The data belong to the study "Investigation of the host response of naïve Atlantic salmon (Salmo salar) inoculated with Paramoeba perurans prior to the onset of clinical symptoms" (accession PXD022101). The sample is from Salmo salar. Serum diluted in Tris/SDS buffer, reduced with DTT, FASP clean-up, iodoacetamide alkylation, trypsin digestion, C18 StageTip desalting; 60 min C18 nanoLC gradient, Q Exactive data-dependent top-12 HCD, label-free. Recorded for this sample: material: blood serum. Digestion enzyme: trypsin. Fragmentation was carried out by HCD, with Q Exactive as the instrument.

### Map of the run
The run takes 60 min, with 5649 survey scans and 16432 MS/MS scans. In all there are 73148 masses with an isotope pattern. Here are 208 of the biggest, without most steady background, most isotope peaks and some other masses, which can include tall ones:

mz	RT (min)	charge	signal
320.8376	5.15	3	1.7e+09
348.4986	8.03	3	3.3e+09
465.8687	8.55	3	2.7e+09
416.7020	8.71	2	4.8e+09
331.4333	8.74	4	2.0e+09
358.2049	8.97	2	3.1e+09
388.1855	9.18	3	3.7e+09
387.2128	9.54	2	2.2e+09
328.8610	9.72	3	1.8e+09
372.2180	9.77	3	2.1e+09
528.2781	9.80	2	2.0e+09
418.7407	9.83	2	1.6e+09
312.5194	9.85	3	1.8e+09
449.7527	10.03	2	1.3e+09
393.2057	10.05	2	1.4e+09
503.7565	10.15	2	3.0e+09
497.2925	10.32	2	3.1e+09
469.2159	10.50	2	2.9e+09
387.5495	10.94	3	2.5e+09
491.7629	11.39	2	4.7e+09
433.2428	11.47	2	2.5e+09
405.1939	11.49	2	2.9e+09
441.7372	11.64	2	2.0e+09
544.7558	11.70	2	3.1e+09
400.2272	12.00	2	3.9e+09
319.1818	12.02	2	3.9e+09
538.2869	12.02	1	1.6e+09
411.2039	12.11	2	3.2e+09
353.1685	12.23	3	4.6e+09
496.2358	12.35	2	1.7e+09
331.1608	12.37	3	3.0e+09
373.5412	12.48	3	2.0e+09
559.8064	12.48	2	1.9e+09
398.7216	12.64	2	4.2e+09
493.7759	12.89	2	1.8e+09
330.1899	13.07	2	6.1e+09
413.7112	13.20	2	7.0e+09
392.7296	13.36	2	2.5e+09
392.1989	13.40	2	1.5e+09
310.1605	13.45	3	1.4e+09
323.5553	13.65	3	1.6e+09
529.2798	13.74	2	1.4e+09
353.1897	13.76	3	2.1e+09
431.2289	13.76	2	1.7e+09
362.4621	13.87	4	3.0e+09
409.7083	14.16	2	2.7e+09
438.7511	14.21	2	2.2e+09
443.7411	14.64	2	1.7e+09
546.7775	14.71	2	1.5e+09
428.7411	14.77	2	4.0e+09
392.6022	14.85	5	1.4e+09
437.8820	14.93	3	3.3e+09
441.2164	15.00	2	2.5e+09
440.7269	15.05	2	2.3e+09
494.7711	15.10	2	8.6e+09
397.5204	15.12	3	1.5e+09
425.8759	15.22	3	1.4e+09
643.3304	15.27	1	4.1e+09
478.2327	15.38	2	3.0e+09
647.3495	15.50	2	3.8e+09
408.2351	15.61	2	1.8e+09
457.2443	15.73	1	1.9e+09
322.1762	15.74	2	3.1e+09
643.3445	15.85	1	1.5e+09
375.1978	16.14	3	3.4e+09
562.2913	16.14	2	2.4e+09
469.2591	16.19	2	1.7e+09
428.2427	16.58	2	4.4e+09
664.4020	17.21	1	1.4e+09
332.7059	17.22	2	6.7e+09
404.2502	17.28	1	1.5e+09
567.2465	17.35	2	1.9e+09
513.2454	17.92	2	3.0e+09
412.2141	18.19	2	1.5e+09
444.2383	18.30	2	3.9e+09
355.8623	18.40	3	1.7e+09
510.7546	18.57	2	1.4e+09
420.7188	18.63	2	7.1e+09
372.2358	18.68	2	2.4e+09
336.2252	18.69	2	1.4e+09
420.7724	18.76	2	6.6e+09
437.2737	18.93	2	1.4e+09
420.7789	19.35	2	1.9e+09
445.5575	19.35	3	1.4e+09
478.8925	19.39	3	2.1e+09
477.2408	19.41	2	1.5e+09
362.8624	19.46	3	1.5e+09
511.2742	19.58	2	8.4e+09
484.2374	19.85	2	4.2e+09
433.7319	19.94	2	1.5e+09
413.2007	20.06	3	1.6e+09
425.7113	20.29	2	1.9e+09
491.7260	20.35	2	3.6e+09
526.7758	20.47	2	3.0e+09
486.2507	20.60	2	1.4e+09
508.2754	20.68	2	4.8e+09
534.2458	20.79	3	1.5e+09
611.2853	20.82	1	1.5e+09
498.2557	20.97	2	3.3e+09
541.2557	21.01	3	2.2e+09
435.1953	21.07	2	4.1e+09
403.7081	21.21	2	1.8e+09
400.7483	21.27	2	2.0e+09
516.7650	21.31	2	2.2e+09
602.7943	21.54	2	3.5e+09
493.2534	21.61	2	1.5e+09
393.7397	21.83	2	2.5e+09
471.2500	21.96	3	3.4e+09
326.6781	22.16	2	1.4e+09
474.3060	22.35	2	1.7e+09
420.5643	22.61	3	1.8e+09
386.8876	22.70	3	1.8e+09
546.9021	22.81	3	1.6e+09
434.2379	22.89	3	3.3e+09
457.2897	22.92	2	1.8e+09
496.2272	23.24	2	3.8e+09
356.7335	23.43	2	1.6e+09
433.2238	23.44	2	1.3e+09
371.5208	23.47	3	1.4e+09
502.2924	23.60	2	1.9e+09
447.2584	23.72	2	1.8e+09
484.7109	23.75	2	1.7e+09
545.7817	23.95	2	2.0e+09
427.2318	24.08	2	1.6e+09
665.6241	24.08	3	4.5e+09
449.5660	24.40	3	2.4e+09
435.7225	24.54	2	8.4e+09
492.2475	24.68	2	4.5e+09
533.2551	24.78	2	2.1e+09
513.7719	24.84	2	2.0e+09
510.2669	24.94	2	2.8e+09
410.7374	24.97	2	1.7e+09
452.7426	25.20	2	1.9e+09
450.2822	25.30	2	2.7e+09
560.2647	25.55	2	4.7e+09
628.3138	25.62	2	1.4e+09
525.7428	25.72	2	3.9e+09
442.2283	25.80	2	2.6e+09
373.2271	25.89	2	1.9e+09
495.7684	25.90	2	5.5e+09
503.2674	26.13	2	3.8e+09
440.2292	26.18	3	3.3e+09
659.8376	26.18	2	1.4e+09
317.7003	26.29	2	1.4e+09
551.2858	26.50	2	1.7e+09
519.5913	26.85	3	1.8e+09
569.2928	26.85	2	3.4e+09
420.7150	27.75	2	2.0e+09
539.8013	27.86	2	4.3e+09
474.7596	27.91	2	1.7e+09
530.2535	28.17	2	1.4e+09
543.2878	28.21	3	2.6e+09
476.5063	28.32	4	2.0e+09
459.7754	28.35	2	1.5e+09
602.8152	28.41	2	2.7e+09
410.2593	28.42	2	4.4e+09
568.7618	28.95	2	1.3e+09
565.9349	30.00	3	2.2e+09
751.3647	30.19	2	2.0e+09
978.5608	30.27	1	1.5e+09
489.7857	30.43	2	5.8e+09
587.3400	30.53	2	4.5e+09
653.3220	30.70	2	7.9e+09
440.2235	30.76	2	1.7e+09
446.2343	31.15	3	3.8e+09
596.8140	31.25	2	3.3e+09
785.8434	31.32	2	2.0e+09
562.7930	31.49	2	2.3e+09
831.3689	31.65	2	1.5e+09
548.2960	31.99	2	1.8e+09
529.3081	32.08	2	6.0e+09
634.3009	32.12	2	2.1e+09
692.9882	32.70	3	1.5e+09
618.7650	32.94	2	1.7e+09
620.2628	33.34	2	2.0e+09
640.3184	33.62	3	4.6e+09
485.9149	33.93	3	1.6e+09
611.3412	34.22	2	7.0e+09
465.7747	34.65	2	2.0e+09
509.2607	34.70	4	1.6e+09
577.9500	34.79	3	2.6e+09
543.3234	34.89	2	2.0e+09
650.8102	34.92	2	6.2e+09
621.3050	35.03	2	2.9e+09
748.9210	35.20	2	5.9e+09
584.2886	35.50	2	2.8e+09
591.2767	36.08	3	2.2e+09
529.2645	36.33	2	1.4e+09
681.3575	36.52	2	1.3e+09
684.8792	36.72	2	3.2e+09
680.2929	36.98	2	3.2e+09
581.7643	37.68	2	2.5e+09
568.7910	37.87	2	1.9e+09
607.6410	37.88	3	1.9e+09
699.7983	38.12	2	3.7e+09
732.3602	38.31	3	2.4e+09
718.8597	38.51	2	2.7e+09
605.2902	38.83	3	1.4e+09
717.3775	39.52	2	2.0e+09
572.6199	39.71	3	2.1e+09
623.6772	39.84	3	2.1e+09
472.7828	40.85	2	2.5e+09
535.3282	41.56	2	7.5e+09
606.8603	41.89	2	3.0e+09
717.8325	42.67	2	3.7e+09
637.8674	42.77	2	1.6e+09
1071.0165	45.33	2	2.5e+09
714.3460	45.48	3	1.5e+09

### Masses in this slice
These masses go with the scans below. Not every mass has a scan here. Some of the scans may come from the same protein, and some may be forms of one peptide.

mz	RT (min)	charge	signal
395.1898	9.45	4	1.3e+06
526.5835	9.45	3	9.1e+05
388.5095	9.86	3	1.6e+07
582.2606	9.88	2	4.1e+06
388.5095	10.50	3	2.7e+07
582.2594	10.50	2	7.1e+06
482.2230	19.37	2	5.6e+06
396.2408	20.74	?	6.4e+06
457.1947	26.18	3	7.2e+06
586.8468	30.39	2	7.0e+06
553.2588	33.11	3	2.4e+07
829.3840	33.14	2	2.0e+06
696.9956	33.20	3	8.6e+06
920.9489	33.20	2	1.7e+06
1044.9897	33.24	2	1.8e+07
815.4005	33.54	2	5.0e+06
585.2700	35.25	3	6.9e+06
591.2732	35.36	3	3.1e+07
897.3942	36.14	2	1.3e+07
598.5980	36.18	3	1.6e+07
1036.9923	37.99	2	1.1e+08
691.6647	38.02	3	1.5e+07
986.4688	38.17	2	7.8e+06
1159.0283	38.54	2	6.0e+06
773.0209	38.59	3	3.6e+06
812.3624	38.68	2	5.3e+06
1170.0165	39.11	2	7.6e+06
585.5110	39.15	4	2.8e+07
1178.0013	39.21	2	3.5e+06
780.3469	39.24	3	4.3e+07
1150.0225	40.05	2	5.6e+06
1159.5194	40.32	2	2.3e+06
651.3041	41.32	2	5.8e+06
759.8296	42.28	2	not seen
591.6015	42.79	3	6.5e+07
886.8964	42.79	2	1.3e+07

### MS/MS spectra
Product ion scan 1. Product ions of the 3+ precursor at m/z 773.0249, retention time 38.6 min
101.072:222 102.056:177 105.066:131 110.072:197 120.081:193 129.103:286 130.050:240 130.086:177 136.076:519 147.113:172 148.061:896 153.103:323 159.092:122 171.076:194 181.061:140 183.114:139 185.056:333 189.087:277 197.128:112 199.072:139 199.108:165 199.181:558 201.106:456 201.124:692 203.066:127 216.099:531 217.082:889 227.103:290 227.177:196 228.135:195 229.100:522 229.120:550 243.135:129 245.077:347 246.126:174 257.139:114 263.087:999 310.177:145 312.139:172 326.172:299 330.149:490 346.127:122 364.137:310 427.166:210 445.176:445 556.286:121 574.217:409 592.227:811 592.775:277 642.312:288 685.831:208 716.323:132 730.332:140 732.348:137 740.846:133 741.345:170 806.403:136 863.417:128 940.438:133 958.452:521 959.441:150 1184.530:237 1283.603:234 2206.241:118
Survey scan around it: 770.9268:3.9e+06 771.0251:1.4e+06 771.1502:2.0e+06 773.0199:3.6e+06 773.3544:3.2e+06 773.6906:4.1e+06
Putative peptide: VEDTDRLEPEVSQLNPMTDE
Match probability: 0.99
From: Lectin (LOC106597314, A0A1S3QVR5)
Ions assigned:
148.061 → y1
263.087 → y2
364.137 → y3
592.227 → y5
229.120 → b2
716.323 → b6
958.452 → b8
1184.530 → b10
592.775 → b10++
1283.603 → b11
642.312 → b11++
685.831 → b12++
806.403 → b14++
863.417 → b15++
130.050 → y1-H2O
245.077 → y2-H2O
346.127 → y3-H2O
574.217 → y5-H2O
940.438 → b8-H2O
740.846 → b13-H2O++
741.345 → b13-NH3++
201.124 → a2
189.087 → internal DT-CO
199.072 → internal DT-H2O
199.108 → internal EP-CO
201.106 → internal PM-CO
216.099 → internal SQ
217.082 → internal DT
227.103 → internal EP
228.135 → internal LN
229.100 → internal PM
243.135 → internal LE
312.139 → internal PMT-H2O
326.172 → internal PEV
330.149 → internal PMT
445.176 → internal PMTD
101.072 → imm. Q
102.056 → imm. E

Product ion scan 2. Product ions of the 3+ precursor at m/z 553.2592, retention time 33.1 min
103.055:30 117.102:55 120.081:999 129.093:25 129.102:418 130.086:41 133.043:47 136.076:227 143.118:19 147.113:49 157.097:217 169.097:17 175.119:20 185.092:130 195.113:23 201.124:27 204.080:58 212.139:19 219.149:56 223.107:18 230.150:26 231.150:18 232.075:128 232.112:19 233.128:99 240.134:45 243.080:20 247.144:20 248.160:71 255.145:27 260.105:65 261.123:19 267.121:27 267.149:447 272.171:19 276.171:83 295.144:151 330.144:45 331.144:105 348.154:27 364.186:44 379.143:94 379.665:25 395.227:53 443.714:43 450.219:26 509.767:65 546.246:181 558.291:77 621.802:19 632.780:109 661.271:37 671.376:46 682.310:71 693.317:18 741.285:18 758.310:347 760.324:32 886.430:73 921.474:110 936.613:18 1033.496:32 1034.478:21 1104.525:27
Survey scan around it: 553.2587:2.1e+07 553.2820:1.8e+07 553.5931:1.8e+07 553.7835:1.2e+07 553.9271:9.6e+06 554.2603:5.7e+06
Putative peptide: FFVC(cam)AFKPDGGC(cam)PR
Match probability: 0.99
From: Lectin (LOC106597314, A0A1S3QVR5)
Ions assigned:
175.119 → y1
272.171 → y2
546.246 → y5
661.271 → y6
331.144 → y6++
379.665 → y7++
886.430 → y8
443.714 → y8++
1033.496 → y9
1104.525 → y10
632.780 → y11++
682.310 → y12++
295.144 → b2
255.145 → y2-NH3
267.149 → a2
204.080 → internal C(cam)A-CO
219.149 → internal FV-CO
232.075 → internal C(cam)A
232.112 → internal VC(cam)-CO
247.144 → internal FV
260.105 → internal VC(cam)
276.171 → internal FK
379.143 → internal C(cam)AF
120.081 → imm. F
133.043 → imm. C(cam)

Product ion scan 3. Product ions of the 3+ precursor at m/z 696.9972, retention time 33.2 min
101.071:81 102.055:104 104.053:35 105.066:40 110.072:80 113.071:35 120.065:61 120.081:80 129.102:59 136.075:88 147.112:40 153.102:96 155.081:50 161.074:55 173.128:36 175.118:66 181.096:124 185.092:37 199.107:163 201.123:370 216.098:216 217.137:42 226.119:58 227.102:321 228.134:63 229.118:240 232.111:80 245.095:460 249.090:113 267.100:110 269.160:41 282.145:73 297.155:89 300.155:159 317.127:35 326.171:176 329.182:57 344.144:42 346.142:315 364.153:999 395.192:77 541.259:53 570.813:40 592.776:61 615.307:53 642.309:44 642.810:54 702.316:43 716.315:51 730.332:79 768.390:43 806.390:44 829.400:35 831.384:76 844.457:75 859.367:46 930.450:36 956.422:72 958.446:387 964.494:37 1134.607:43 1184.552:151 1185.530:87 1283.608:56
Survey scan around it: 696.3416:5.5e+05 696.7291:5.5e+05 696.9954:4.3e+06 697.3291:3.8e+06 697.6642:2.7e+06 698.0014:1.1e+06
Compared with scan 1, this peptide measures about 228.08 Da lighter. The peaks in common include that scan's b2, b6, b8, b10++, b11, b11++ and b14++. Moved by the same mass: scan 1's y5 to 364.153 (y3 here).
Putative peptide: VEDTDRLEPEVSQLNPM(ox)T
Match probability: 0.99
From: Lectin (LOC106597314, A0A1S3QVR5)
Ions assigned:
120.065 → y1
267.100 → y2
364.153 → y3
229.118 → b2
344.144 → b3
716.315 → b6
829.400 → b7
958.446 → b8
592.776 → b10++
1283.608 → b11
642.309 → b11++
806.390 → b14++
102.055 → y1-H2O
249.090 → y2-H2O
300.155 → y3-CH4SO
346.142 → y3-H2O
702.316 → y6-NH3
201.123 → a2
930.450 → a8
199.107 → internal EP-CO
216.098 → internal SQ
227.102 → internal EP
228.134 → internal LN
245.095 → internal PM(ox)
326.171 → internal PEV
329.182 → internal SQL
541.259 → internal PEVSQ
101.071 → imm. Q
104.053 → imm. M
642.810 → b11++ iso1

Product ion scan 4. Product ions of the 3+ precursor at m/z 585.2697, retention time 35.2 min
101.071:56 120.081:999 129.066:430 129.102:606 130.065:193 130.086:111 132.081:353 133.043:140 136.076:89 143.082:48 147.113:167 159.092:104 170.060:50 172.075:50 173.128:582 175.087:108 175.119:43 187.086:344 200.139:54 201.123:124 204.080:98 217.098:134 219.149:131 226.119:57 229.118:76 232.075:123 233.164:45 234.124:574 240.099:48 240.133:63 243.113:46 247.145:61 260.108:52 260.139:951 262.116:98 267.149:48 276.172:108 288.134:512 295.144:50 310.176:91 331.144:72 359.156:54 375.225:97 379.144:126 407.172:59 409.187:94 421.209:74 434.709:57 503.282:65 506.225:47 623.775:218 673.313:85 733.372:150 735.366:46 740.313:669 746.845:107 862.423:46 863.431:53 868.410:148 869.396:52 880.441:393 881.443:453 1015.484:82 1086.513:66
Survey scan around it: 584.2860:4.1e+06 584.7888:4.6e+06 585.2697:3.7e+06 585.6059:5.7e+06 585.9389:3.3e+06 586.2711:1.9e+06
Putative peptide: NFFVC(cam)AFKPD(-h2o)GGC(cam)PR
Match probability: 0.85
Other possibilities: other [0.15]
From: Lectin (LOC106597314, A0A1S3QVR5)
Ions assigned:
175.119 → y1
740.313 → y7
868.410 → y8
434.709 → y8++
1015.484 → y9
1086.513 → y10
623.775 → y11++
673.313 → y12++
746.845 → y13++
262.116 → b2
409.187 → b3
234.124 → a2
331.144 → internal VC(cam)A
379.144 → internal C(cam)AF
407.172 → internal FVC(cam)
120.081 → imm. F
133.043 → imm. C(cam)

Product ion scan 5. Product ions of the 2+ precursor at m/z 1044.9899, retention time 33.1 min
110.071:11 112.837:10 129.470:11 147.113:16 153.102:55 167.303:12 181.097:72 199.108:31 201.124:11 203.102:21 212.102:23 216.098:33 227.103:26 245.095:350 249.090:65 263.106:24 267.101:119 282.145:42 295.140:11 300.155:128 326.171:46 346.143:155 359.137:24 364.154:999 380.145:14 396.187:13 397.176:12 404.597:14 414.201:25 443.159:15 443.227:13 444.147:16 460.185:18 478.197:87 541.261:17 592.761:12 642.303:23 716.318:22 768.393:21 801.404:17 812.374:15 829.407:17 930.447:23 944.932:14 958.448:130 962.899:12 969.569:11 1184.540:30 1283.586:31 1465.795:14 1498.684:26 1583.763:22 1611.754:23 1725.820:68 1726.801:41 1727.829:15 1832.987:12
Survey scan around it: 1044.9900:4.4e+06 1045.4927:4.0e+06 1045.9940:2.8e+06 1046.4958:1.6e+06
The same neutral mass as scan 3, in a different charge state and at about the same time. The peaks in common include that scan's b6, b7, b8, b11, b11++, y2 and y3.
Putative peptide: VEDTDRLEPEVSQLNPM(ox)T
Match probability: 0.99
From: Lectin (LOC106597314, A0A1S3QVR5)
Ions assigned:
267.101 → y2
364.154 → y3
478.197 → y4
716.318 → b6
829.407 → b7
958.448 → b8
1184.540 → b10
1283.586 → b11
642.303 → b11++
1498.684 → b13
1611.754 → b14
1725.820 → b15
203.102 → y2-CH4SO
249.090 → y2-H2O
300.155 → y3-CH4SO
346.143 → y3-H2O
460.185 → y4-H2O
1727.829 → y15-H2O
812.374 → b7-NH3
201.124 → a2
801.404 → a7
930.447 → a8
199.108 → internal EP-CO
212.102 → internal NP
216.098 → internal SQ
227.103 → internal EP
245.095 → internal PM(ox)
326.171 → internal PEV
359.137 → internal NPM(ox)
541.261 → internal PEVSQ

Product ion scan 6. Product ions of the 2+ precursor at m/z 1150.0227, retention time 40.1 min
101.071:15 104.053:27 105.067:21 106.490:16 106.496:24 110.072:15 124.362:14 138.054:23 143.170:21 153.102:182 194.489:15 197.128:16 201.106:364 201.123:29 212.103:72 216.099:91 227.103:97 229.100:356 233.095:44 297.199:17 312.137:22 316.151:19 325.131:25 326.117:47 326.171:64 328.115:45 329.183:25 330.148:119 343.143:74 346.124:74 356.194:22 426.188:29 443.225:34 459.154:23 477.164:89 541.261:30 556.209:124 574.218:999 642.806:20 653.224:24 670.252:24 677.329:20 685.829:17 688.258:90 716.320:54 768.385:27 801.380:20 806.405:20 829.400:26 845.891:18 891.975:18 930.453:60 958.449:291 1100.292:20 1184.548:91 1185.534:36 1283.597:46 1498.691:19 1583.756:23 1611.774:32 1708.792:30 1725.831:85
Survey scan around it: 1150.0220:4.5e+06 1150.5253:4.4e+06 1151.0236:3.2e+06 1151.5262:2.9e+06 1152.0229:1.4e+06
Relative to scan 1, this peptide measures about 18.02 Da lighter. The peaks in common include that scan's b6, b8, b10, b11, b12++ and b14++. Shifted by that mass: that scan's y3 to 346.124, y5 to 574.218.
Putative peptide: VEDTDRLEPEVSQLNPMTD(-h2o)E
Match probability: 0.60
Other possibilities: VEDTDRLEPEVSQLNPMT(-h2o)DE [0.20]; VEDTDRLEPEVSQLNPMTDE(-h2o) [0.10]
From: Lectin (LOC106597314, A0A1S3QVR5)
Ions assigned, taking the likeliest candidate:
346.124 → y3
477.164 → y4
574.218 → y5
688.258 → y6
1583.756 → y14
716.320 → b6
829.400 → b7
958.449 → b8
1184.548 → b10
1283.597 → b11
685.829 → b12++
1498.691 → b13
1611.774 → b14
806.405 → b14++
1725.831 → b15
328.115 → y3-H2O
459.154 → y4-H2O
556.209 → y5-H2O
670.252 → y6-H2O
1708.792 → b15-NH3
201.123 → a2
316.151 → a3
930.453 → a8
201.106 → internal PM-CO
212.103 → internal NP
216.099 → internal SQ
227.103 → internal EP
229.100 → internal PM
233.095 → internal MT
312.137 → internal PMT-H2O
326.171 → internal PEV
329.183 → internal SQL
330.148 → internal PMT
343.143 → internal NPM
356.194 → internal QLN
443.225 → internal SQLN
541.261 → internal PEVSQ
101.071 → imm. Q
104.053 → imm. M

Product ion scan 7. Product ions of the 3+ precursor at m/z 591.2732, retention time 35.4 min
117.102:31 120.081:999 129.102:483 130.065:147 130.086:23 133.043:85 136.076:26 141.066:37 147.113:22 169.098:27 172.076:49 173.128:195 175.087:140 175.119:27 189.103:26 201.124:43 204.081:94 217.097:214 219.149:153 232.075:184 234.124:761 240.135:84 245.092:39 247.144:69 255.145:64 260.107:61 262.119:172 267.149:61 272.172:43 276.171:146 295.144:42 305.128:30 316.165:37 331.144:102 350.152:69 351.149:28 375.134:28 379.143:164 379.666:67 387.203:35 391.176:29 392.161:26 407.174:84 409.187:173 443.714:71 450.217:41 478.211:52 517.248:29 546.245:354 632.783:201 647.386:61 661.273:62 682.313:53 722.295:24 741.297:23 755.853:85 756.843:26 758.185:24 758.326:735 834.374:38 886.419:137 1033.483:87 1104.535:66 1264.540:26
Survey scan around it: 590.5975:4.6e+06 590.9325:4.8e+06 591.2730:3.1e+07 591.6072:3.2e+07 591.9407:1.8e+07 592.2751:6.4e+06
Relative to scan 4, the neutral mass is about 18.01 Da heavier. The peaks in common include that scan's b2, b3 and y1. Shifted by that mass, divided by the ion's charge: that scan's y7 to 758.326, y8 to 886.419, y8++ to 443.714, y9 to 1033.483, y10 to 1104.535.
Putative peptide: NFFVC(cam)AFKPDGGC(cam)PR
Match probability: 0.99
From: Lectin (LOC106597314, A0A1S3QVR5)
Ions assigned:
175.119 → y1
272.172 → y2
546.245 → y5
661.273 → y6
331.144 → y6++
758.326 → y7
379.666 → y7++
886.419 → y8
443.714 → y8++
1033.483 → y9
517.248 → y9++
1104.535 → y10
632.783 → y11++
682.313 → y12++
755.853 → y13++
262.119 → b2
409.187 → b3
255.145 → y2-NH3
741.297 → y7-NH3
245.092 → b2-NH3
391.176 → b3-H2O
392.161 → b3-NH3
722.295 → b6-NH3
234.124 → a2
204.081 → internal C(cam)A-CO
219.149 → internal FV-CO
232.075 → internal C(cam)A
247.144 → internal FV
260.107 → internal VC(cam)
267.149 → internal FF-CO
276.171 → internal FK
295.144 → internal FF
379.143 → internal C(cam)AF
407.174 → internal FVC(cam)
478.211 → internal FVC(cam)A
120.081 → imm. F
133.043 → imm. C(cam)

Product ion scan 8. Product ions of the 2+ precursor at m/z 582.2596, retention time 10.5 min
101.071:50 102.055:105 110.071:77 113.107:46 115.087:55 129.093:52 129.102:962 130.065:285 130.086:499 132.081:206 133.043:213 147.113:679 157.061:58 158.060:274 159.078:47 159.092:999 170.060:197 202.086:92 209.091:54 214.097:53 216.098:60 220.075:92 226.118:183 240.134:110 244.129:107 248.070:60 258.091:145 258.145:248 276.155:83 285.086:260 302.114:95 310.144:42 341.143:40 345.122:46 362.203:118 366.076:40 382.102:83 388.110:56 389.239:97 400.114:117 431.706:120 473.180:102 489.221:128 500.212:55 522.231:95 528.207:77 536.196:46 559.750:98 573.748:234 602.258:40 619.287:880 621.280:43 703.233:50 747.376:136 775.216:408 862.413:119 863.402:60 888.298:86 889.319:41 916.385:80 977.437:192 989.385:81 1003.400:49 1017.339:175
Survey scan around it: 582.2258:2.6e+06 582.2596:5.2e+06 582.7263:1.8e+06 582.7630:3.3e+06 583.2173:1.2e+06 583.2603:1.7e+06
Putative peptide: WN(deam)DKPC(cam)SQK
Match probability: 0.99
From: Lectin (LOC106597314, A0A1S3QVR5)
Ions assigned:
147.113 → y1
362.203 → y3
522.231 → y4
619.287 → y5
310.144 → y5++
747.376 → y6
862.413 → y7
431.706 → y7++
977.437 → y8
489.221 → y8++
302.114 → b2
129.102 → y1-H2O
130.086 → y1-NH3
258.145 → y2-NH3
602.258 → y5-NH3
285.086 → b2-NH3
400.114 → b3-NH3
528.207 → b4-NH3
500.212 → b8-H2O++
573.748 → precursor-NH3++
216.098 → internal SQ
220.075 → internal C(cam)S-CO
244.129 → internal DK
248.070 → internal C(cam)S
258.091 → internal PC(cam)
345.122 → internal PC(cam)S
473.180 → internal PC(cam)SQ
101.071 → imm. Q
133.043 → imm. C(cam)
159.092 → imm. W

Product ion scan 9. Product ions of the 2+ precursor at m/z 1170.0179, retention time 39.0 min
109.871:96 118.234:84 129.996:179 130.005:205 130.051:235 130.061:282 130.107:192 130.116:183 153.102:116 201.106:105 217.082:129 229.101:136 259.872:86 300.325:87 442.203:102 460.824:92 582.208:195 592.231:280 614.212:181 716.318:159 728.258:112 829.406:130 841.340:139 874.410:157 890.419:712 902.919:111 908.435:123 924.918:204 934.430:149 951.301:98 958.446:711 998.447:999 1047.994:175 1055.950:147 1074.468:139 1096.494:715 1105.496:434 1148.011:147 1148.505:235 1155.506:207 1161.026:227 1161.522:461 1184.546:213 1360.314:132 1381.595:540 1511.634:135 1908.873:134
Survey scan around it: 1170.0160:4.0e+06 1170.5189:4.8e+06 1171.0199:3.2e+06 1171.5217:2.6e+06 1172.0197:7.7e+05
Relative to scan 1, the neutral mass is about 21.97 Da heavier. Recurring here: scan 1's b6, b8 and b10.
Putative peptide: VEDTDRLEPEVSQLNPMTDE and a sodium ion in place of a proton (+21.982 Da), position not fixed by the fragments
Match probability: 0.90
From: Lectin (LOC106597314, A0A1S3QVR5)
Ions assigned:
614.212 → y5
728.258 → y6
841.340 → y7
1155.506 → y10
1381.595 → y12
890.419 → y15++
998.447 → y17++
1055.950 → y18++
716.318 → b6
829.406 → b7
958.446 → b8
1184.546 → b10
1096.494 → b19++
130.051 → y1-H2O
1161.026 → precursor-H2O++
1161.522 → precursor-NH3++
201.106 → internal PM-CO
217.082 → internal DT
229.101 → internal PM

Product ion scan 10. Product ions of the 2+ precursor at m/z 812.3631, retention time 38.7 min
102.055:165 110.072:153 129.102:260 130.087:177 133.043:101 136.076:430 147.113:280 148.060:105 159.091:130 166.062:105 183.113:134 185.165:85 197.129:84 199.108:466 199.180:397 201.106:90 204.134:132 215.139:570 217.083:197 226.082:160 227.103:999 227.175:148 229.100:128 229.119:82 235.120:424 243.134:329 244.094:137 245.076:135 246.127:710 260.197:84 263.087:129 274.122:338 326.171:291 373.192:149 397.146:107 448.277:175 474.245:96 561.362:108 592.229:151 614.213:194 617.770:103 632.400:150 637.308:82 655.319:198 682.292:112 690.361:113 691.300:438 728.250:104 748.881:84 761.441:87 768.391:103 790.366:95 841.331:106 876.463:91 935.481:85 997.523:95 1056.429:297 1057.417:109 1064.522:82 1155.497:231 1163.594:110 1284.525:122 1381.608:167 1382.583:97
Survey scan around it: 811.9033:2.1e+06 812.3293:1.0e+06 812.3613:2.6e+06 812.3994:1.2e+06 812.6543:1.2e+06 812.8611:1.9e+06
Against scan 9, this peptide measures about 715.31 Da lighter. The peaks in common include that scan's y5, y6, y7, y10 and y12. Shifted by that mass: scan 9's b8 to 243.134 (b2 here).
Putative peptide: LEPEVSQLNPMTDE and a sodium ion in place of a proton (+21.982 Da), position not fixed by the fragments
Match probability: 0.90
From: Lectin (LOC106597314, A0A1S3QVR5)
Ions assigned:
148.060 → y1
614.213 → y5
728.250 → y6
841.331 → y7
1056.429 → y9
1155.497 → y10
1284.525 → y11
1381.608 → y12
243.134 → b2
655.319 → b6
637.308 → b6-H2O
215.139 → a2
326.171 → internal PEV
102.055 → imm. E

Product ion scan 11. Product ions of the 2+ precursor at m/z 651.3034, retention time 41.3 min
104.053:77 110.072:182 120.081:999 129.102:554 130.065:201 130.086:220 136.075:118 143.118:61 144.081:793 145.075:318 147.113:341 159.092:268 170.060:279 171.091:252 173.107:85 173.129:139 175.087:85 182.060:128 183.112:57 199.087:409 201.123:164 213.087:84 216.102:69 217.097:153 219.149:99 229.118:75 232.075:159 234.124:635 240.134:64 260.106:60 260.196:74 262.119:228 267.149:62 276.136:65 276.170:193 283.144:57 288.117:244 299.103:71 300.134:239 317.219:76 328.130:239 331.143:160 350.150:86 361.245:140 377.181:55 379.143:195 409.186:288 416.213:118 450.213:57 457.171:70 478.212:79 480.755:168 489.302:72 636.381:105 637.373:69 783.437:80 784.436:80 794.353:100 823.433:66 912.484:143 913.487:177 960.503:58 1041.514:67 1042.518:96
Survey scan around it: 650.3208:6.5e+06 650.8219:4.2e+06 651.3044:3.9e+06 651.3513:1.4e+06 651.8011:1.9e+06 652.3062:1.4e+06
Compared with scan 7, the neutral mass is about 470.21 Da lighter. Shared peaks include that scan's b2 and b3. Moved by the same mass: that scan's y7 to 288.117 (y3 here), y8 to 416.213 (y4 here).
Putative peptide: NFFVC(cam)AFKPDG
Match probability: 0.65
Other possibilities: other [0.35]
From: Lectin (LOC106597314, A0A1S3QVR5), if the peptide is right
Ions assigned:
288.117 → y3
416.213 → y4
794.353 → y7
262.119 → b2
409.186 → b3
234.124 → a2
331.143 → internal VC(cam)A
379.143 → internal C(cam)AF
478.212 → internal FVC(cam)A
120.081 → imm. F

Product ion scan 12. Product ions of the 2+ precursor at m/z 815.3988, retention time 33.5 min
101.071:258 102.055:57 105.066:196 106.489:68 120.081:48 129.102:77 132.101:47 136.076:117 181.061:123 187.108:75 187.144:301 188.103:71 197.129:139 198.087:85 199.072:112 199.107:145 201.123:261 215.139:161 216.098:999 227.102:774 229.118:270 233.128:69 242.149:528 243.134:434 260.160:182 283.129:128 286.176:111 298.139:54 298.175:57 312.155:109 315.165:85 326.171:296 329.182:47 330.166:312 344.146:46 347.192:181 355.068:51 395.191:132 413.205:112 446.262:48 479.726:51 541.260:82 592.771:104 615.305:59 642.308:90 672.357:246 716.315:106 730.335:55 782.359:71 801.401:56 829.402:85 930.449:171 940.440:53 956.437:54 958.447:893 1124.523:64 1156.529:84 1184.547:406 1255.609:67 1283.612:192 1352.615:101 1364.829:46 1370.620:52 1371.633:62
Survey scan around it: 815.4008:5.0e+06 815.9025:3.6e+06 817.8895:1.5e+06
Compared with scan 1, the neutral mass is about 687.27 Da lighter. Recurring here: scan 1's b2, b6, b8, b10, b10++, b11 and b11++.
Putative peptide: VEDTDRLEPEVSQL
Match probability: 0.99
From: Lectin (LOC106597314, A0A1S3QVR5)
Ions assigned:
132.101 → y1
260.160 → y2
347.192 → y3
446.262 → y4
672.357 → y6
801.401 → y7
229.118 → b2
344.146 → b3
716.315 → b6
829.402 → b7
958.447 → b8
479.726 → b8++
1184.547 → b10
592.771 → b10++
1283.612 → b11
642.308 → b11++
242.149 → y2-H2O
243.134 → y2-NH3
329.182 → y3-H2O
330.166 → y3-NH3
940.440 → b8-H2O
1352.615 → b12-H2O
201.123 → a2
930.449 → a8
1255.609 → a11
187.108 → internal VS
188.103 → internal SQ-CO
198.087 → internal SQ-H2O
199.107 → internal EP-CO
216.098 → internal SQ
227.102 → internal EP
315.165 → internal VSQ
326.171 → internal PEV
413.205 → internal PEVS
541.260 → internal PEVSQ
101.071 → imm. Q
102.055 → imm. E

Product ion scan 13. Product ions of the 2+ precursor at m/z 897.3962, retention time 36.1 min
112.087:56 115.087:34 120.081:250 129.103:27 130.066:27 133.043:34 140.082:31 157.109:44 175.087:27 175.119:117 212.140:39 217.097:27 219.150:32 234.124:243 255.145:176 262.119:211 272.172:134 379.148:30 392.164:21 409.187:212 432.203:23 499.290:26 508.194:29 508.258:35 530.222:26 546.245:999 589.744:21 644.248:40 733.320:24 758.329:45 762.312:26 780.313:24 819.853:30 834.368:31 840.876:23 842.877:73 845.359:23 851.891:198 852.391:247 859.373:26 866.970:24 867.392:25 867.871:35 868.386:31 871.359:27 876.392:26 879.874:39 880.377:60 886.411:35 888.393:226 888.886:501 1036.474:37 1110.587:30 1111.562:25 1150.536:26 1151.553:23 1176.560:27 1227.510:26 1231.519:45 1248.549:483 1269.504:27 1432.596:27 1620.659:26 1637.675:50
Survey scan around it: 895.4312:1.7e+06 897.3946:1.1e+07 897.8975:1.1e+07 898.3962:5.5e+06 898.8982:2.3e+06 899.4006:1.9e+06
Compared with scan 7, this peptide measures about 21.98 Da heavier. The peaks in common include that scan's b2, b3, y1, y2 and y5. Moved by the same mass: scan 7's y7 to 780.313.
Putative peptide: NFFVC(cam)AFKPDGGC(cam)PR with a sodium ion in place of a proton (+21.982 Da); the site is not settled
Match probability: 0.90
From: Lectin (LOC106597314, A0A1S3QVR5)
Ions assigned:
175.119 → y1
272.172 → y2
432.203 → y3
546.245 → y5
780.313 → y7
262.119 → b2
409.187 → b3
508.258 → b4
1248.549 → b10
157.109 → y1-H2O
255.145 → y2-NH3
1269.504 → y11-NH3
758.329 → y13-NH3++
392.164 → b3-NH3
868.386 → b7-H2O
1231.519 → b10-NH3
234.124 → a2
888.393 → precursor-H2O++
888.886 → precursor-NH3++
112.087 → imm. R-NH3
120.081 → imm. F
133.043 → imm. C(cam)

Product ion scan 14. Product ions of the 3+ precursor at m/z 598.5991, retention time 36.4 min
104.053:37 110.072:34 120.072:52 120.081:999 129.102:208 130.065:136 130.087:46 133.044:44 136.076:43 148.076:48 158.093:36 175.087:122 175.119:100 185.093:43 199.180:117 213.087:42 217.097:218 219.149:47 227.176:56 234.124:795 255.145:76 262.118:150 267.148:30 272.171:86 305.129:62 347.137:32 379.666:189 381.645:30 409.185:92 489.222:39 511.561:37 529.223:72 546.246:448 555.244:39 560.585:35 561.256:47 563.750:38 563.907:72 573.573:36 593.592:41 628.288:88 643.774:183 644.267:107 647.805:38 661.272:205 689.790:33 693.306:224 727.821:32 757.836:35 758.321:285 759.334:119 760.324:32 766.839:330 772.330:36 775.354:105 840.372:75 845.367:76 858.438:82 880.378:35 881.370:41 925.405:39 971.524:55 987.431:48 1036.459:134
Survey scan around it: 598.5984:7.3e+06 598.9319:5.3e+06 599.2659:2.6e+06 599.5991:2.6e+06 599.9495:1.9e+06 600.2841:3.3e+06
The same neutral mass and time as scan 13, whose b2, b3, y2 and y5 are here too. So it is probably the same peptide, although on its own this scan gives no match.
Putative peptide: none found

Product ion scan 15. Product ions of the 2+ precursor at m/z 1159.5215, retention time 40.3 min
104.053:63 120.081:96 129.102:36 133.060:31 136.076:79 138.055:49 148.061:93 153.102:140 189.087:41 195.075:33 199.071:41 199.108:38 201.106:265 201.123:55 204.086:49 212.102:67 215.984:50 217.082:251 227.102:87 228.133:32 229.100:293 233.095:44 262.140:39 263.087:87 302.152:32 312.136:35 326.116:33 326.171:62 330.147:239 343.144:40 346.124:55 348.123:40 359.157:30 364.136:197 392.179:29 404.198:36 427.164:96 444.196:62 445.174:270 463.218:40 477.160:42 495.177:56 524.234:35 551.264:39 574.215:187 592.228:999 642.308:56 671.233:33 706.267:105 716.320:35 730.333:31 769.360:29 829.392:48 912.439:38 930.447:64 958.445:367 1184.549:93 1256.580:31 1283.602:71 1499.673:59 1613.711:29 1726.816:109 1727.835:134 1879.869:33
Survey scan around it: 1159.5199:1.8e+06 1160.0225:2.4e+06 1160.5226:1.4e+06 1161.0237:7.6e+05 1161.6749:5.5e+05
Compared with scan 1, the neutral mass is about 0.98 Da heavier. The peaks in common include scan 1's b8, b10, b11, b11++, y1, y2, y3 and y5.
Putative peptide: VEDTDRLEPEVSQ(deam)LNPMTDE
Match probability: 0.95
From: Lectin (LOC106597314, A0A1S3QVR5)
Ions assigned:
148.061 → y1
263.087 → y2
364.136 → y3
495.177 → y4
592.228 → y5
706.267 → y6
716.320 → b6
829.392 → b7
958.445 → b8
1184.549 → b10
1283.602 → b11
642.308 → b11++
1499.673 → b13
1726.816 → b15
912.439 → b16++
346.124 → y3-H2O
477.160 → y4-H2O
574.215 → y5-H2O
201.123 → a2
930.447 → a8
189.087 → internal DT-CO
199.071 → internal DT-H2O
199.108 → internal EP-CO
201.106 → internal PM-CO
212.102 → internal NP
217.082 → internal DT
227.102 → internal EP
228.133 → internal LN
229.100 → internal PM
233.095 → internal MT
312.136 → internal PMT-H2O
326.171 → internal PEV
330.147 → internal PMT
343.144 → internal NPM
348.123 → internal MTD
445.174 → internal PMTD
104.053 → imm. M

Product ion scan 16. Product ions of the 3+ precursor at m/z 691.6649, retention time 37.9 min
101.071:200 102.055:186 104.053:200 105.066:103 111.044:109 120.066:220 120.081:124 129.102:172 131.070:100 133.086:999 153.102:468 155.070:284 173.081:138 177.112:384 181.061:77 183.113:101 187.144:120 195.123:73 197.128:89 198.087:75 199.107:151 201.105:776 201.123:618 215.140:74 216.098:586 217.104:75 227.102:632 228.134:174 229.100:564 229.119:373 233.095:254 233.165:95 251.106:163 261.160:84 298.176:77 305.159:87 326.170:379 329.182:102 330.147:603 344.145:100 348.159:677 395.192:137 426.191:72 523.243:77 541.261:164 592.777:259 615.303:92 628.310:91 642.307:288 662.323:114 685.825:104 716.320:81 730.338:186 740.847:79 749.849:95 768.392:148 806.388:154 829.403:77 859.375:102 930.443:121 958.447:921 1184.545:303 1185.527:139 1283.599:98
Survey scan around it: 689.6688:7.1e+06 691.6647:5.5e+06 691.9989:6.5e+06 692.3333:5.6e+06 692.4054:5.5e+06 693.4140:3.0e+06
Relative to scan 5, the neutral mass is about 15.99 Da lighter. Recurring here: that scan's b6, b7, b8, b10, b11 and b11++. Shifted by that mass: scan 5's y2 to 251.106, y3 to 348.159.
Putative peptide: VEDTDRLEPEVSQLNPMT
Match probability: 0.99
From: Lectin (LOC106597314, A0A1S3QVR5)
Ions assigned:
120.066 → y1
251.106 → y2
348.159 → y3
229.119 → b2
344.145 → b3
716.320 → b6
829.403 → b7
958.447 → b8
1184.545 → b10
592.777 → b10++
1283.599 → b11
642.307 → b11++
685.825 → b12++
749.849 → b13++
806.388 → b14++
102.055 → y1-H2O
233.095 → y2-H2O
330.147 → y3-H2O
740.847 → b13-H2O++
201.123 → a2
326.170 → internal PEV
329.182 → internal SQL
541.261 → internal PEVSQ
101.071 → imm. Q
104.053 → imm. M

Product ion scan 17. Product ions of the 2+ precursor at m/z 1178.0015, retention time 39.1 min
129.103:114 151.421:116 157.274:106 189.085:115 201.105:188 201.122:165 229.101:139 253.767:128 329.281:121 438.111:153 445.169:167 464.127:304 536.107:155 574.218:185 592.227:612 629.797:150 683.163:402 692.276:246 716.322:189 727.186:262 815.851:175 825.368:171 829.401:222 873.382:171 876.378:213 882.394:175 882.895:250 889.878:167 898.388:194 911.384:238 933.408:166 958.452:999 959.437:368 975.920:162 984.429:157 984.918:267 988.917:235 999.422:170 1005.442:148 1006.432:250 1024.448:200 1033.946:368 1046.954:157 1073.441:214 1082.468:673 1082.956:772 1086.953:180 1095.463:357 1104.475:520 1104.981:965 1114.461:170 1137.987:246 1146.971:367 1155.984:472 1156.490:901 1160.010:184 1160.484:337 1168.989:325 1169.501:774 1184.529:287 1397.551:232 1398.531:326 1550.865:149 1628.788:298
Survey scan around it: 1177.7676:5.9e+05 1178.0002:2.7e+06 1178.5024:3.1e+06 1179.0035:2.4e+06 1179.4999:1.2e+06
Putative peptide: VEDTDRLEPEVSQLNPMTDE and a calcium ion in place of two protons (+37.947 Da), position not fixed by the fragments
Match probability: 0.40
Other possibilities: other [0.60]
From: Lectin (LOC106597314, A0A1S3QVR5), if the peptide is right
Ions assigned:
592.227 → y5
1397.551 → y12
898.388 → y15++
1006.432 → y17++
716.322 → b6
829.401 → b7
958.452 → b8
825.368 → b14++
882.394 → b15++
1046.954 → b18++
1104.475 → b19++
574.218 → y5-H2O
889.878 → y15-NH3++
873.382 → b15-H2O++
1095.463 → b19-H2O++
201.122 → a2
1168.989 → precursor-H2O++
1169.501 → precursor-NH3++
882.895 → b15++ iso1
1104.981 → b19++ iso1

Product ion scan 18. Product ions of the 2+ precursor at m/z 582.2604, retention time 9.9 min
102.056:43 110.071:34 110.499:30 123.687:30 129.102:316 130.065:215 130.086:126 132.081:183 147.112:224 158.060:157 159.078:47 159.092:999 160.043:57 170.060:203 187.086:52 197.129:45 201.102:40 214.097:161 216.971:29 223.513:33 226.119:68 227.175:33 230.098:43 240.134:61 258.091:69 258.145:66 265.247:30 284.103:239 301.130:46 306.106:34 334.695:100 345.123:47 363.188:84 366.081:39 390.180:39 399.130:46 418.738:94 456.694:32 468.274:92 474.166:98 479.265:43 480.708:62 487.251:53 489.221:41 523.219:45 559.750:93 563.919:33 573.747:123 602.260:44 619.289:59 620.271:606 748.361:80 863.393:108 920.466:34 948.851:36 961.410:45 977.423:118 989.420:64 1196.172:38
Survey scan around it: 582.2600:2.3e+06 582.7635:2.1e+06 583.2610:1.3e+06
Putative peptide: WNDKPC(cam)SQ(deam)K
Match probability: 0.98
From: Lectin (LOC106597314, A0A1S3QVR5)
Ions assigned:
147.112 → y1
363.188 → y3
523.219 → y4
620.271 → y5
748.361 → y6
863.393 → y7
489.221 → y8++
301.130 → b2
129.102 → y1-H2O
130.086 → y1-NH3
258.145 → y2-H2O
602.260 → y5-H2O
480.708 → y8-NH3++
284.103 → b2-NH3
399.130 → b3-NH3
573.747 → precursor-NH3++
230.098 → internal PC(cam)-CO
258.091 → internal PC(cam)
345.123 → internal PC(cam)S
474.166 → internal PC(cam)SQ(deam)
159.092 → imm. W

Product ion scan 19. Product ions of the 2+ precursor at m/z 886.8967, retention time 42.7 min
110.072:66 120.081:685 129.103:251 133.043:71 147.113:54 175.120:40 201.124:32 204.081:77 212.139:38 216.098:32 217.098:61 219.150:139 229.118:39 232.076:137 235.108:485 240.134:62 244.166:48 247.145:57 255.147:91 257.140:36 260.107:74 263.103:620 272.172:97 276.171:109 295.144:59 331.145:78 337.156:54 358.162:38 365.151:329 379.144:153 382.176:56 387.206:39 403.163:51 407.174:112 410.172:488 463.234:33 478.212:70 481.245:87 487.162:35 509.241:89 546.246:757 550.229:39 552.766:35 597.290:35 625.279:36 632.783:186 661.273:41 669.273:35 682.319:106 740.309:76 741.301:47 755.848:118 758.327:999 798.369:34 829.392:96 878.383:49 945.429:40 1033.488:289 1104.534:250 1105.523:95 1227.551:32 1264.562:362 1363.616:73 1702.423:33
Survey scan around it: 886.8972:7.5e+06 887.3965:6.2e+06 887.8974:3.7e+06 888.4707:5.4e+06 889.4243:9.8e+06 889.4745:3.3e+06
Compared with scan 7, the neutral mass is about 0.98 Da heavier. Recurring here: that scan's y5, y6, y7, y9, y10, y11++, y12++ and y13++. Shifted by that mass: scan 7's b2 to 263.103, b3 to 410.172.
Putative peptide: N(deam)FFVC(cam)AFKPDGGC(cam)PR
Match probability: 0.99
From: Lectin (LOC106597314, A0A1S3QVR5)
Ions assigned:
175.120 → y1
272.172 → y2
546.246 → y5
661.273 → y6
758.327 → y7
1033.488 → y9
1104.534 → y10
552.766 → y10++
1264.562 → y11
632.783 → y11++
1363.616 → y12
682.319 → y12++
755.848 → y13++
829.392 → y14++
263.103 → b2
410.172 → b3
509.241 → b4
669.273 → b5
740.309 → b6
1227.551 → b10
255.147 → y2-NH3
741.301 → y7-NH3
235.108 → a2
382.176 → a3
481.245 → a4
878.383 → precursor-NH3++
204.081 → internal C(cam)A-CO
219.150 → internal FV-CO
232.076 → internal C(cam)A
247.145 → internal FV
260.107 → internal VC(cam)
276.171 → internal FK
295.144 → internal FF
331.145 → internal VC(cam)A
379.144 → internal C(cam)AF
407.174 → internal FVC(cam)
478.212 → internal FVC(cam)A
487.162 → internal PDGGC(cam)
120.081 → imm. F
133.043 → imm. C(cam)

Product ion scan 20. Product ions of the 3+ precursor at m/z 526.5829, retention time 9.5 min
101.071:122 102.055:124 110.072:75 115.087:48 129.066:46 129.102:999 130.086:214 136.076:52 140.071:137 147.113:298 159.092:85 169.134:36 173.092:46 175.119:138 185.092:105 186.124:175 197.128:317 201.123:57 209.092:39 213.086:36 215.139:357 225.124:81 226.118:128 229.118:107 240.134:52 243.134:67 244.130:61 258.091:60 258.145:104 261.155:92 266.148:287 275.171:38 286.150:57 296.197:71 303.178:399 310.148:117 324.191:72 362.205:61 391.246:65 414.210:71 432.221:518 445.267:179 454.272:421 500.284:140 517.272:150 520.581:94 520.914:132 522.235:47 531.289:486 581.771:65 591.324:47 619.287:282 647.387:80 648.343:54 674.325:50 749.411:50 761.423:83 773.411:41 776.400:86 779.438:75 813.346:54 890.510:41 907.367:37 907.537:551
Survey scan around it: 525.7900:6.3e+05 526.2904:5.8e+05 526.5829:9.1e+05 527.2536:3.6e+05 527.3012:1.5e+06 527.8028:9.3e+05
Compared with scan 8, this peptide measures about 414.22 Da heavier. Recurring here: that scan's y1, y3, y4, y5 and y5++.
Putative peptide: ETGKWNDKPC(cam)SQK
Match probability: 0.99
From: Lectin (LOC106597314, A0A1S3QVR5)
Ions assigned:
147.113 → y1
275.171 → y2
362.205 → y3
522.235 → y4
619.287 → y5
310.148 → y5++
581.771 → y9++
674.325 → y11++
129.102 → y1-H2O
130.086 → y1-NH3
258.145 → y2-NH3
173.092 → y3-NH3++
213.086 → b2-H2O
813.346 → b7-H2O
102.055 → a1
520.581 → precursor-H2O+++
520.914 → precursor-NH3+++
101.071 → imm. Q
159.092 → imm. W

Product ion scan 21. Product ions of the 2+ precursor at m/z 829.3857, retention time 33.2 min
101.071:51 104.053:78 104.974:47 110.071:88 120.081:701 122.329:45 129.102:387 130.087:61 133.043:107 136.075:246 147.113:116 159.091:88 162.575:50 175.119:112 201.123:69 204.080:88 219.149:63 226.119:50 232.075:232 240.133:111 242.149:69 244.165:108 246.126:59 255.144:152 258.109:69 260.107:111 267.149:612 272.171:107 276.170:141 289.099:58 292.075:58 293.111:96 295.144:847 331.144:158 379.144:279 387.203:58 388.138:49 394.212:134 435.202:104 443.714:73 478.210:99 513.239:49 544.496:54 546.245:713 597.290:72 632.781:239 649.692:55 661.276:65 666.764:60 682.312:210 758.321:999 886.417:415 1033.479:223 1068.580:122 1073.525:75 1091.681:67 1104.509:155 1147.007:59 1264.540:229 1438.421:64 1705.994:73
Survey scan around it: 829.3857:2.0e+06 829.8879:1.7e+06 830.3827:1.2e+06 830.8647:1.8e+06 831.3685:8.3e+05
Same neutral mass as scan 2, in a different charge state and at about the same time. Recurring here: that scan's y5, y6, y8, y8++, y9, y10, y11++ and y12++.
Putative peptide: FFVC(cam)AFKPDGGC(cam)PR
Match probability: 0.99
From: Lectin (LOC106597314, A0A1S3QVR5)
Ions assigned:
175.119 → y1
272.171 → y2
546.245 → y5
661.276 → y6
758.321 → y7
886.417 → y8
443.714 → y8++
1033.479 → y9
1104.509 → y10
1264.540 → y11
632.781 → y11++
682.312 → y12++
295.144 → b2
394.212 → b3
255.144 → y2-NH3
435.202 → y8-NH3++
267.149 → a2
204.080 → internal C(cam)A-CO
232.075 → internal C(cam)A
260.107 → internal VC(cam)
276.170 → internal FK
331.144 → internal VC(cam)A
379.144 → internal C(cam)AF
478.210 → internal FVC(cam)A
120.081 → imm. F
133.043 → imm. C(cam)

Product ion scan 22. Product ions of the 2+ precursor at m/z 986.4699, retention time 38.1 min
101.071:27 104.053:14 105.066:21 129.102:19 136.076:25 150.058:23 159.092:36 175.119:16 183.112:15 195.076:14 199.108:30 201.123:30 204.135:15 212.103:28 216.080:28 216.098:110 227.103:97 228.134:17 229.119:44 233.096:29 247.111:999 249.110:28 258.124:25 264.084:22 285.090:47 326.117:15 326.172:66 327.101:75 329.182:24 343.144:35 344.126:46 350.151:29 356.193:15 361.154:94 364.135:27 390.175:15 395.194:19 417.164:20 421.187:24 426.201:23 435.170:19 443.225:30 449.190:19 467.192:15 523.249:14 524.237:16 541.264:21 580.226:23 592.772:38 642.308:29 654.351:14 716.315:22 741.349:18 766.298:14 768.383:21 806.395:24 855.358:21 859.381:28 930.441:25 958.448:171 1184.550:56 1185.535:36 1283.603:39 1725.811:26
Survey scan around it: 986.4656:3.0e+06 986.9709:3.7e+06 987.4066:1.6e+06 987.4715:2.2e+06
Relative to scan 16, the neutral mass is about 101.05 Da lighter. Recurring here: that scan's b2, b6, b8, b10, b10++, b11, b11++ and b14++. Shifted by that mass: that scan's y2 to 150.058 (y1 here), y3 to 247.111 (y2 here).
Putative peptide: VEDTDRLEPEVSQLNPM
Match probability: 0.99
From: Lectin (LOC106597314, A0A1S3QVR5)
Ions assigned:
150.058 → y1
247.111 → y2
361.154 → y3
229.119 → b2
716.315 → b6
958.448 → b8
1184.550 → b10
592.772 → b10++
1283.603 → b11
642.308 → b11++
806.395 → b14++
1725.811 → b15
343.144 → y3-H2O
344.126 → y3-NH3
741.349 → b13-NH3++
201.123 → a2
199.108 → internal EP-CO
212.103 → internal NP
216.098 → internal SQ
227.103 → internal EP
228.134 → internal LN
326.172 → internal PEV
329.182 → internal SQL
356.193 → internal QLN
443.225 → internal SQLN
541.264 → internal PEVSQ
101.071 → imm. Q
104.053 → imm. M

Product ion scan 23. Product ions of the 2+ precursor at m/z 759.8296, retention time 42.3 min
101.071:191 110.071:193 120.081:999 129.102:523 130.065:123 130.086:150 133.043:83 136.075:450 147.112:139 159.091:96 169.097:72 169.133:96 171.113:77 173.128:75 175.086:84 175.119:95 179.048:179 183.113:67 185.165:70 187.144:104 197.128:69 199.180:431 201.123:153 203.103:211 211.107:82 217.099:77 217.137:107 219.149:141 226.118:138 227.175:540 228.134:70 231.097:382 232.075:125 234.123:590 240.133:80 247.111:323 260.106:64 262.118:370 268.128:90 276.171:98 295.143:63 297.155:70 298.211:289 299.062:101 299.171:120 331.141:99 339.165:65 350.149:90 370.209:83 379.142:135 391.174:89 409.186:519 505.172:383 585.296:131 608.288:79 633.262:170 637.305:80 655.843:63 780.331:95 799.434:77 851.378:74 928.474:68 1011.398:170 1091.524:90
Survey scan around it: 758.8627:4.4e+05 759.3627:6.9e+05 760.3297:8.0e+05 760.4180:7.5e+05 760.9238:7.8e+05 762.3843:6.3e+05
Relative to scan 7, the neutral mass is about 253.15 Da lighter. The peaks in common include scan 7's b2 and b3. Moved by the same mass: that scan's y7 to 505.172 (y5 here), y8 to 633.262 (y6 here), y9 to 780.331 (y7 here), y10 to 851.378 (y8 here).
Putative peptide: NFFVC(cam)AFKPDGGC(cam)
Match probability: 0.99
From: Lectin (LOC106597314, A0A1S3QVR5)
Ions assigned:
179.048 → y1
505.172 → y5
633.262 → y6
780.331 → y7
851.378 → y8
1011.398 → y9
262.118 → b2
409.186 → b3
391.174 → b3-H2O
234.123 → a2
331.141 → internal VC(cam)A
379.142 → internal C(cam)AF
120.081 → imm. F
133.043 → imm. C(cam)

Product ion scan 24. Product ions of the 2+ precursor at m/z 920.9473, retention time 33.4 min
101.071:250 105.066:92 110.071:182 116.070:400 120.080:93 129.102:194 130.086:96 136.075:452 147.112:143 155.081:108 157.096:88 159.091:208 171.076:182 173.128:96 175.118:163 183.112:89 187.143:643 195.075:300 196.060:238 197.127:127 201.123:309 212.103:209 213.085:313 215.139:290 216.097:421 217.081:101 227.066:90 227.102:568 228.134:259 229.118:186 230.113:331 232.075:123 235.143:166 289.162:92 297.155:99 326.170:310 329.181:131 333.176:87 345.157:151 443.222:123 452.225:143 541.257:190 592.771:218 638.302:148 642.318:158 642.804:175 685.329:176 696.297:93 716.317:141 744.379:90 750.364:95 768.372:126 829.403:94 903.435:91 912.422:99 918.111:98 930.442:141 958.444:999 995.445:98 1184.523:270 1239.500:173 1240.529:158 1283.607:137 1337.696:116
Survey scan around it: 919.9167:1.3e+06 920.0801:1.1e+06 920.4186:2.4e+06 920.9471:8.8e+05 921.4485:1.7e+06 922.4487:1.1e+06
Against scan 22, this peptide measures about 131.05 Da lighter. The peaks in common include scan 22's b2, b6, b8, b10++ and b11. Shifted by that mass: that scan's y2 to 116.070 (y1 here), y3 to 230.113 (y2 here).
Putative peptide: VEDTDRLEPEVSQLNP
Match probability: 0.99
From: Lectin (LOC106597314, A0A1S3QVR5)
Ions assigned:
116.070 → y1
230.113 → y2
229.118 → b2
716.317 → b6
829.403 → b7
958.444 → b8
592.771 → b10++
1283.607 → b11
212.103 → y2-H2O
213.085 → y2-NH3
326.170 → y3-NH3
541.257 → y5-NH3
201.123 → a2
329.181 → internal SQL
443.222 → internal SQLN
101.071 → imm. Q

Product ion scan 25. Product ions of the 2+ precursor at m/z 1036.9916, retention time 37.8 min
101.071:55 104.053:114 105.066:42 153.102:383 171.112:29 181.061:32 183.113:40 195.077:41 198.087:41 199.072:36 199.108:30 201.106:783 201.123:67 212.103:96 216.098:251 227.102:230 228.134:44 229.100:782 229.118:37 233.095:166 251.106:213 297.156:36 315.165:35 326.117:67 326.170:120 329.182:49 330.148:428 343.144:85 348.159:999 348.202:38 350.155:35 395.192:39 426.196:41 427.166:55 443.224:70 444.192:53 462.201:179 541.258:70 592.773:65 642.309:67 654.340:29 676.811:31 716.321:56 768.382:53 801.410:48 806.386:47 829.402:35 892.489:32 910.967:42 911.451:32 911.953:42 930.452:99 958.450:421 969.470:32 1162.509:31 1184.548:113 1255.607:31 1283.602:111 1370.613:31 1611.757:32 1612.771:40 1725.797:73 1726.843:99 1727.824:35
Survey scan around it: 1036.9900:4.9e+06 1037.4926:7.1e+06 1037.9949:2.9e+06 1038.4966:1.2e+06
Same neutral mass as scan 16, at another charge and at about the same time. The peaks in common include that scan's b8, b10, b10++, b11, b11++, b14++, y2 and y3.
Putative peptide: VEDTDRLEPEVSQLNPMT
Match probability: 0.99
From: Lectin (LOC106597314, A0A1S3QVR5)
Ions assigned:
251.106 → y2
348.159 → y3
462.201 → y4
229.118 → b2
716.321 → b6
829.402 → b7
958.450 → b8
1184.548 → b10
592.773 → b10++
1283.602 → b11
642.309 → b11++
1611.757 → b14
806.386 → b14++
1725.797 → b15
911.953 → b16++
233.095 → y2-H2O
330.148 → y3-H2O
444.192 → y4-H2O
676.811 → b12-H2O++
201.123 → a2
801.410 → a7
930.452 → a8
198.087 → internal SQ-H2O
199.108 → internal EP-CO
201.106 → internal PM-CO
212.103 → internal NP
216.098 → internal SQ
227.102 → internal EP
228.134 → internal LN
229.100 → internal PM
297.156 → internal VSQ-H2O
315.165 → internal VSQ
326.170 → internal PEV
329.182 → internal SQL
343.144 → internal NPM
443.224 → internal SQLN
541.258 → internal PEVSQ
101.071 → imm. Q
104.053 → imm. M
1612.771 → b14 iso1

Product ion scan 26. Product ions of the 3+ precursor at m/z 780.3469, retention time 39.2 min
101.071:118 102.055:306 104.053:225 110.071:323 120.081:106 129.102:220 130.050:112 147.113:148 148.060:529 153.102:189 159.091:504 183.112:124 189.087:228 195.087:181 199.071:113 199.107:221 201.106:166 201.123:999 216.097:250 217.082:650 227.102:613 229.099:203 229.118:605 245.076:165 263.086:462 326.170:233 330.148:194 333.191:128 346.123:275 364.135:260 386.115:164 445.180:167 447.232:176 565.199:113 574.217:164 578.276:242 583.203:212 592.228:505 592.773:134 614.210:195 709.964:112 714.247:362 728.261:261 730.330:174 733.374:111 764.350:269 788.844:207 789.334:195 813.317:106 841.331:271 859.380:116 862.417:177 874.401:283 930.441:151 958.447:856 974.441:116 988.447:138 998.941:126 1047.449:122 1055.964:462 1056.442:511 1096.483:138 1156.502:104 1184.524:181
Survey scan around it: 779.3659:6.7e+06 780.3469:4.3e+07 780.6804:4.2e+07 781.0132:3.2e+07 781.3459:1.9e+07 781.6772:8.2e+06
Same neutral mass and time as scan 9, whose b8, b10, b19++, y5, y6, y7 and y18++ recur. So it is probably the same peptide, although on its own this scan gives no match.
Putative peptide: unknown

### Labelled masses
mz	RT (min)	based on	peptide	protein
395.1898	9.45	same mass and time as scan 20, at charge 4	ETGKWNDKPC(cam)SQK	Lectin (A0A1S3QVR5)
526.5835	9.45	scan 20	ETGKWNDKPC(cam)SQK	Lectin (A0A1S3QVR5)
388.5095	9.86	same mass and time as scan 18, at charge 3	WNDKPC(cam)SQ(deam)K	Lectin (A0A1S3QVR5)
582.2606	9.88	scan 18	WNDKPC(cam)SQ(deam)K	Lectin (A0A1S3QVR5)
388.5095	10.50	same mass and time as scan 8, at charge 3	WN(deam)DKPC(cam)SQK	Lectin (A0A1S3QVR5)
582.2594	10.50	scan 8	WN(deam)DKPC(cam)SQK	Lectin (A0A1S3QVR5)
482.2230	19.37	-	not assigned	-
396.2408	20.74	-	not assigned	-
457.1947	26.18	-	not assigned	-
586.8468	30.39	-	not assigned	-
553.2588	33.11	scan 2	FFVC(cam)AFKPDGGC(cam)PR	Lectin (A0A1S3QVR5)
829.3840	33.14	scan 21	FFVC(cam)AFKPDGGC(cam)PR	Lectin (A0A1S3QVR5)
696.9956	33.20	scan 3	VEDTDRLEPEVSQLNPM(ox)T	Lectin (A0A1S3QVR5)
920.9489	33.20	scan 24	VEDTDRLEPEVSQLNP	Lectin (A0A1S3QVR5)
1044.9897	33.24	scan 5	VEDTDRLEPEVSQLNPM(ox)T	Lectin (A0A1S3QVR5)
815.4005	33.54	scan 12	VEDTDRLEPEVSQL	Lectin (A0A1S3QVR5)
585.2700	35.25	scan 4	NFFVC(cam)AFKPD(-h2o)GGC(cam)PR	Lectin (A0A1S3QVR5)
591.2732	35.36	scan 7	NFFVC(cam)AFKPDGGC(cam)PR	Lectin (A0A1S3QVR5)
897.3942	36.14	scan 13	NFFVC(cam)AFKPDGGC(cam)PR, carrying a sodium ion in place of a proton (+21.982 Da) at an undetermined site	Lectin (A0A1S3QVR5)
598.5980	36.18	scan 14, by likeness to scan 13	NFFVC(cam)AFKPDGGC(cam)PR and a sodium ion in place of a proton (+21.982 Da), position not fixed by the fragments	Lectin (A0A1S3QVR5)
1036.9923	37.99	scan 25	VEDTDRLEPEVSQLNPMT	Lectin (A0A1S3QVR5)
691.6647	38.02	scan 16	VEDTDRLEPEVSQLNPMT	Lectin (A0A1S3QVR5)
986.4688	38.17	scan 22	VEDTDRLEPEVSQLNPM	Lectin (A0A1S3QVR5)
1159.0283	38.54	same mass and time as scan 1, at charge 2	VEDTDRLEPEVSQLNPMTDE	Lectin (A0A1S3QVR5)
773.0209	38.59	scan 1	VEDTDRLEPEVSQLNPMTDE	Lectin (A0A1S3QVR5)
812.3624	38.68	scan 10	LEPEVSQLNPMTDE and a sodium ion in place of a proton (+21.982 Da), position not fixed by the fragments	Lectin (A0A1S3QVR5)
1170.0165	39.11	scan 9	VEDTDRLEPEVSQLNPMTDE and a sodium ion in place of a proton (+21.982 Da), position not fixed by the fragments	Lectin (A0A1S3QVR5)
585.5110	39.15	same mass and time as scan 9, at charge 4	VEDTDRLEPEVSQLNPMTDE with a sodium ion in place of a proton (+21.982 Da) (unlocalised)	Lectin (A0A1S3QVR5)
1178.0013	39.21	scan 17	VEDTDRLEPEVSQLNPMTDE with a calcium ion in place of two protons (+37.947 Da) (unlocalised) (only a guess)	Lectin (A0A1S3QVR5), if the peptide is right
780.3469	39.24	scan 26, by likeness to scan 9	VEDTDRLEPEVSQLNPMTDE plus a sodium ion in place of a proton (+21.982 Da), site not determined	Lectin (A0A1S3QVR5)
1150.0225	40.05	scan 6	VEDTDRLEPEVSQLNPMTD(-h2o)E (site uncertain)	Lectin (A0A1S3QVR5)
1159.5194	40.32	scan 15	VEDTDRLEPEVSQ(deam)LNPMTDE	Lectin (A0A1S3QVR5)
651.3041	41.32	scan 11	NFFVC(cam)AFKPDG (uncertain)	Lectin (A0A1S3QVR5), if the peptide is right
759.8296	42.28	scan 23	NFFVC(cam)AFKPDGGC(cam)	Lectin (A0A1S3QVR5)
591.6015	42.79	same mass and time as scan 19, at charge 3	N(deam)FFVC(cam)AFKPDGGC(cam)PR	Lectin (A0A1S3QVR5)
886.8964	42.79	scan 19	N(deam)FFVC(cam)AFKPDGGC(cam)PR	Lectin (A0A1S3QVR5)

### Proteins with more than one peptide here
- Scans 1, 2, 3, 4, 5, 6, 7, 8, 9, 10, 12, 13, 15, 16, 18, 19, 20, 21, 22, 23, 24 and 25: 11 peptides of Lectin (LOC106597314, A0A1S3QVR5). These scans cover residues 154-201 of its 201 residues. Scans 11 and 17 may belong here too.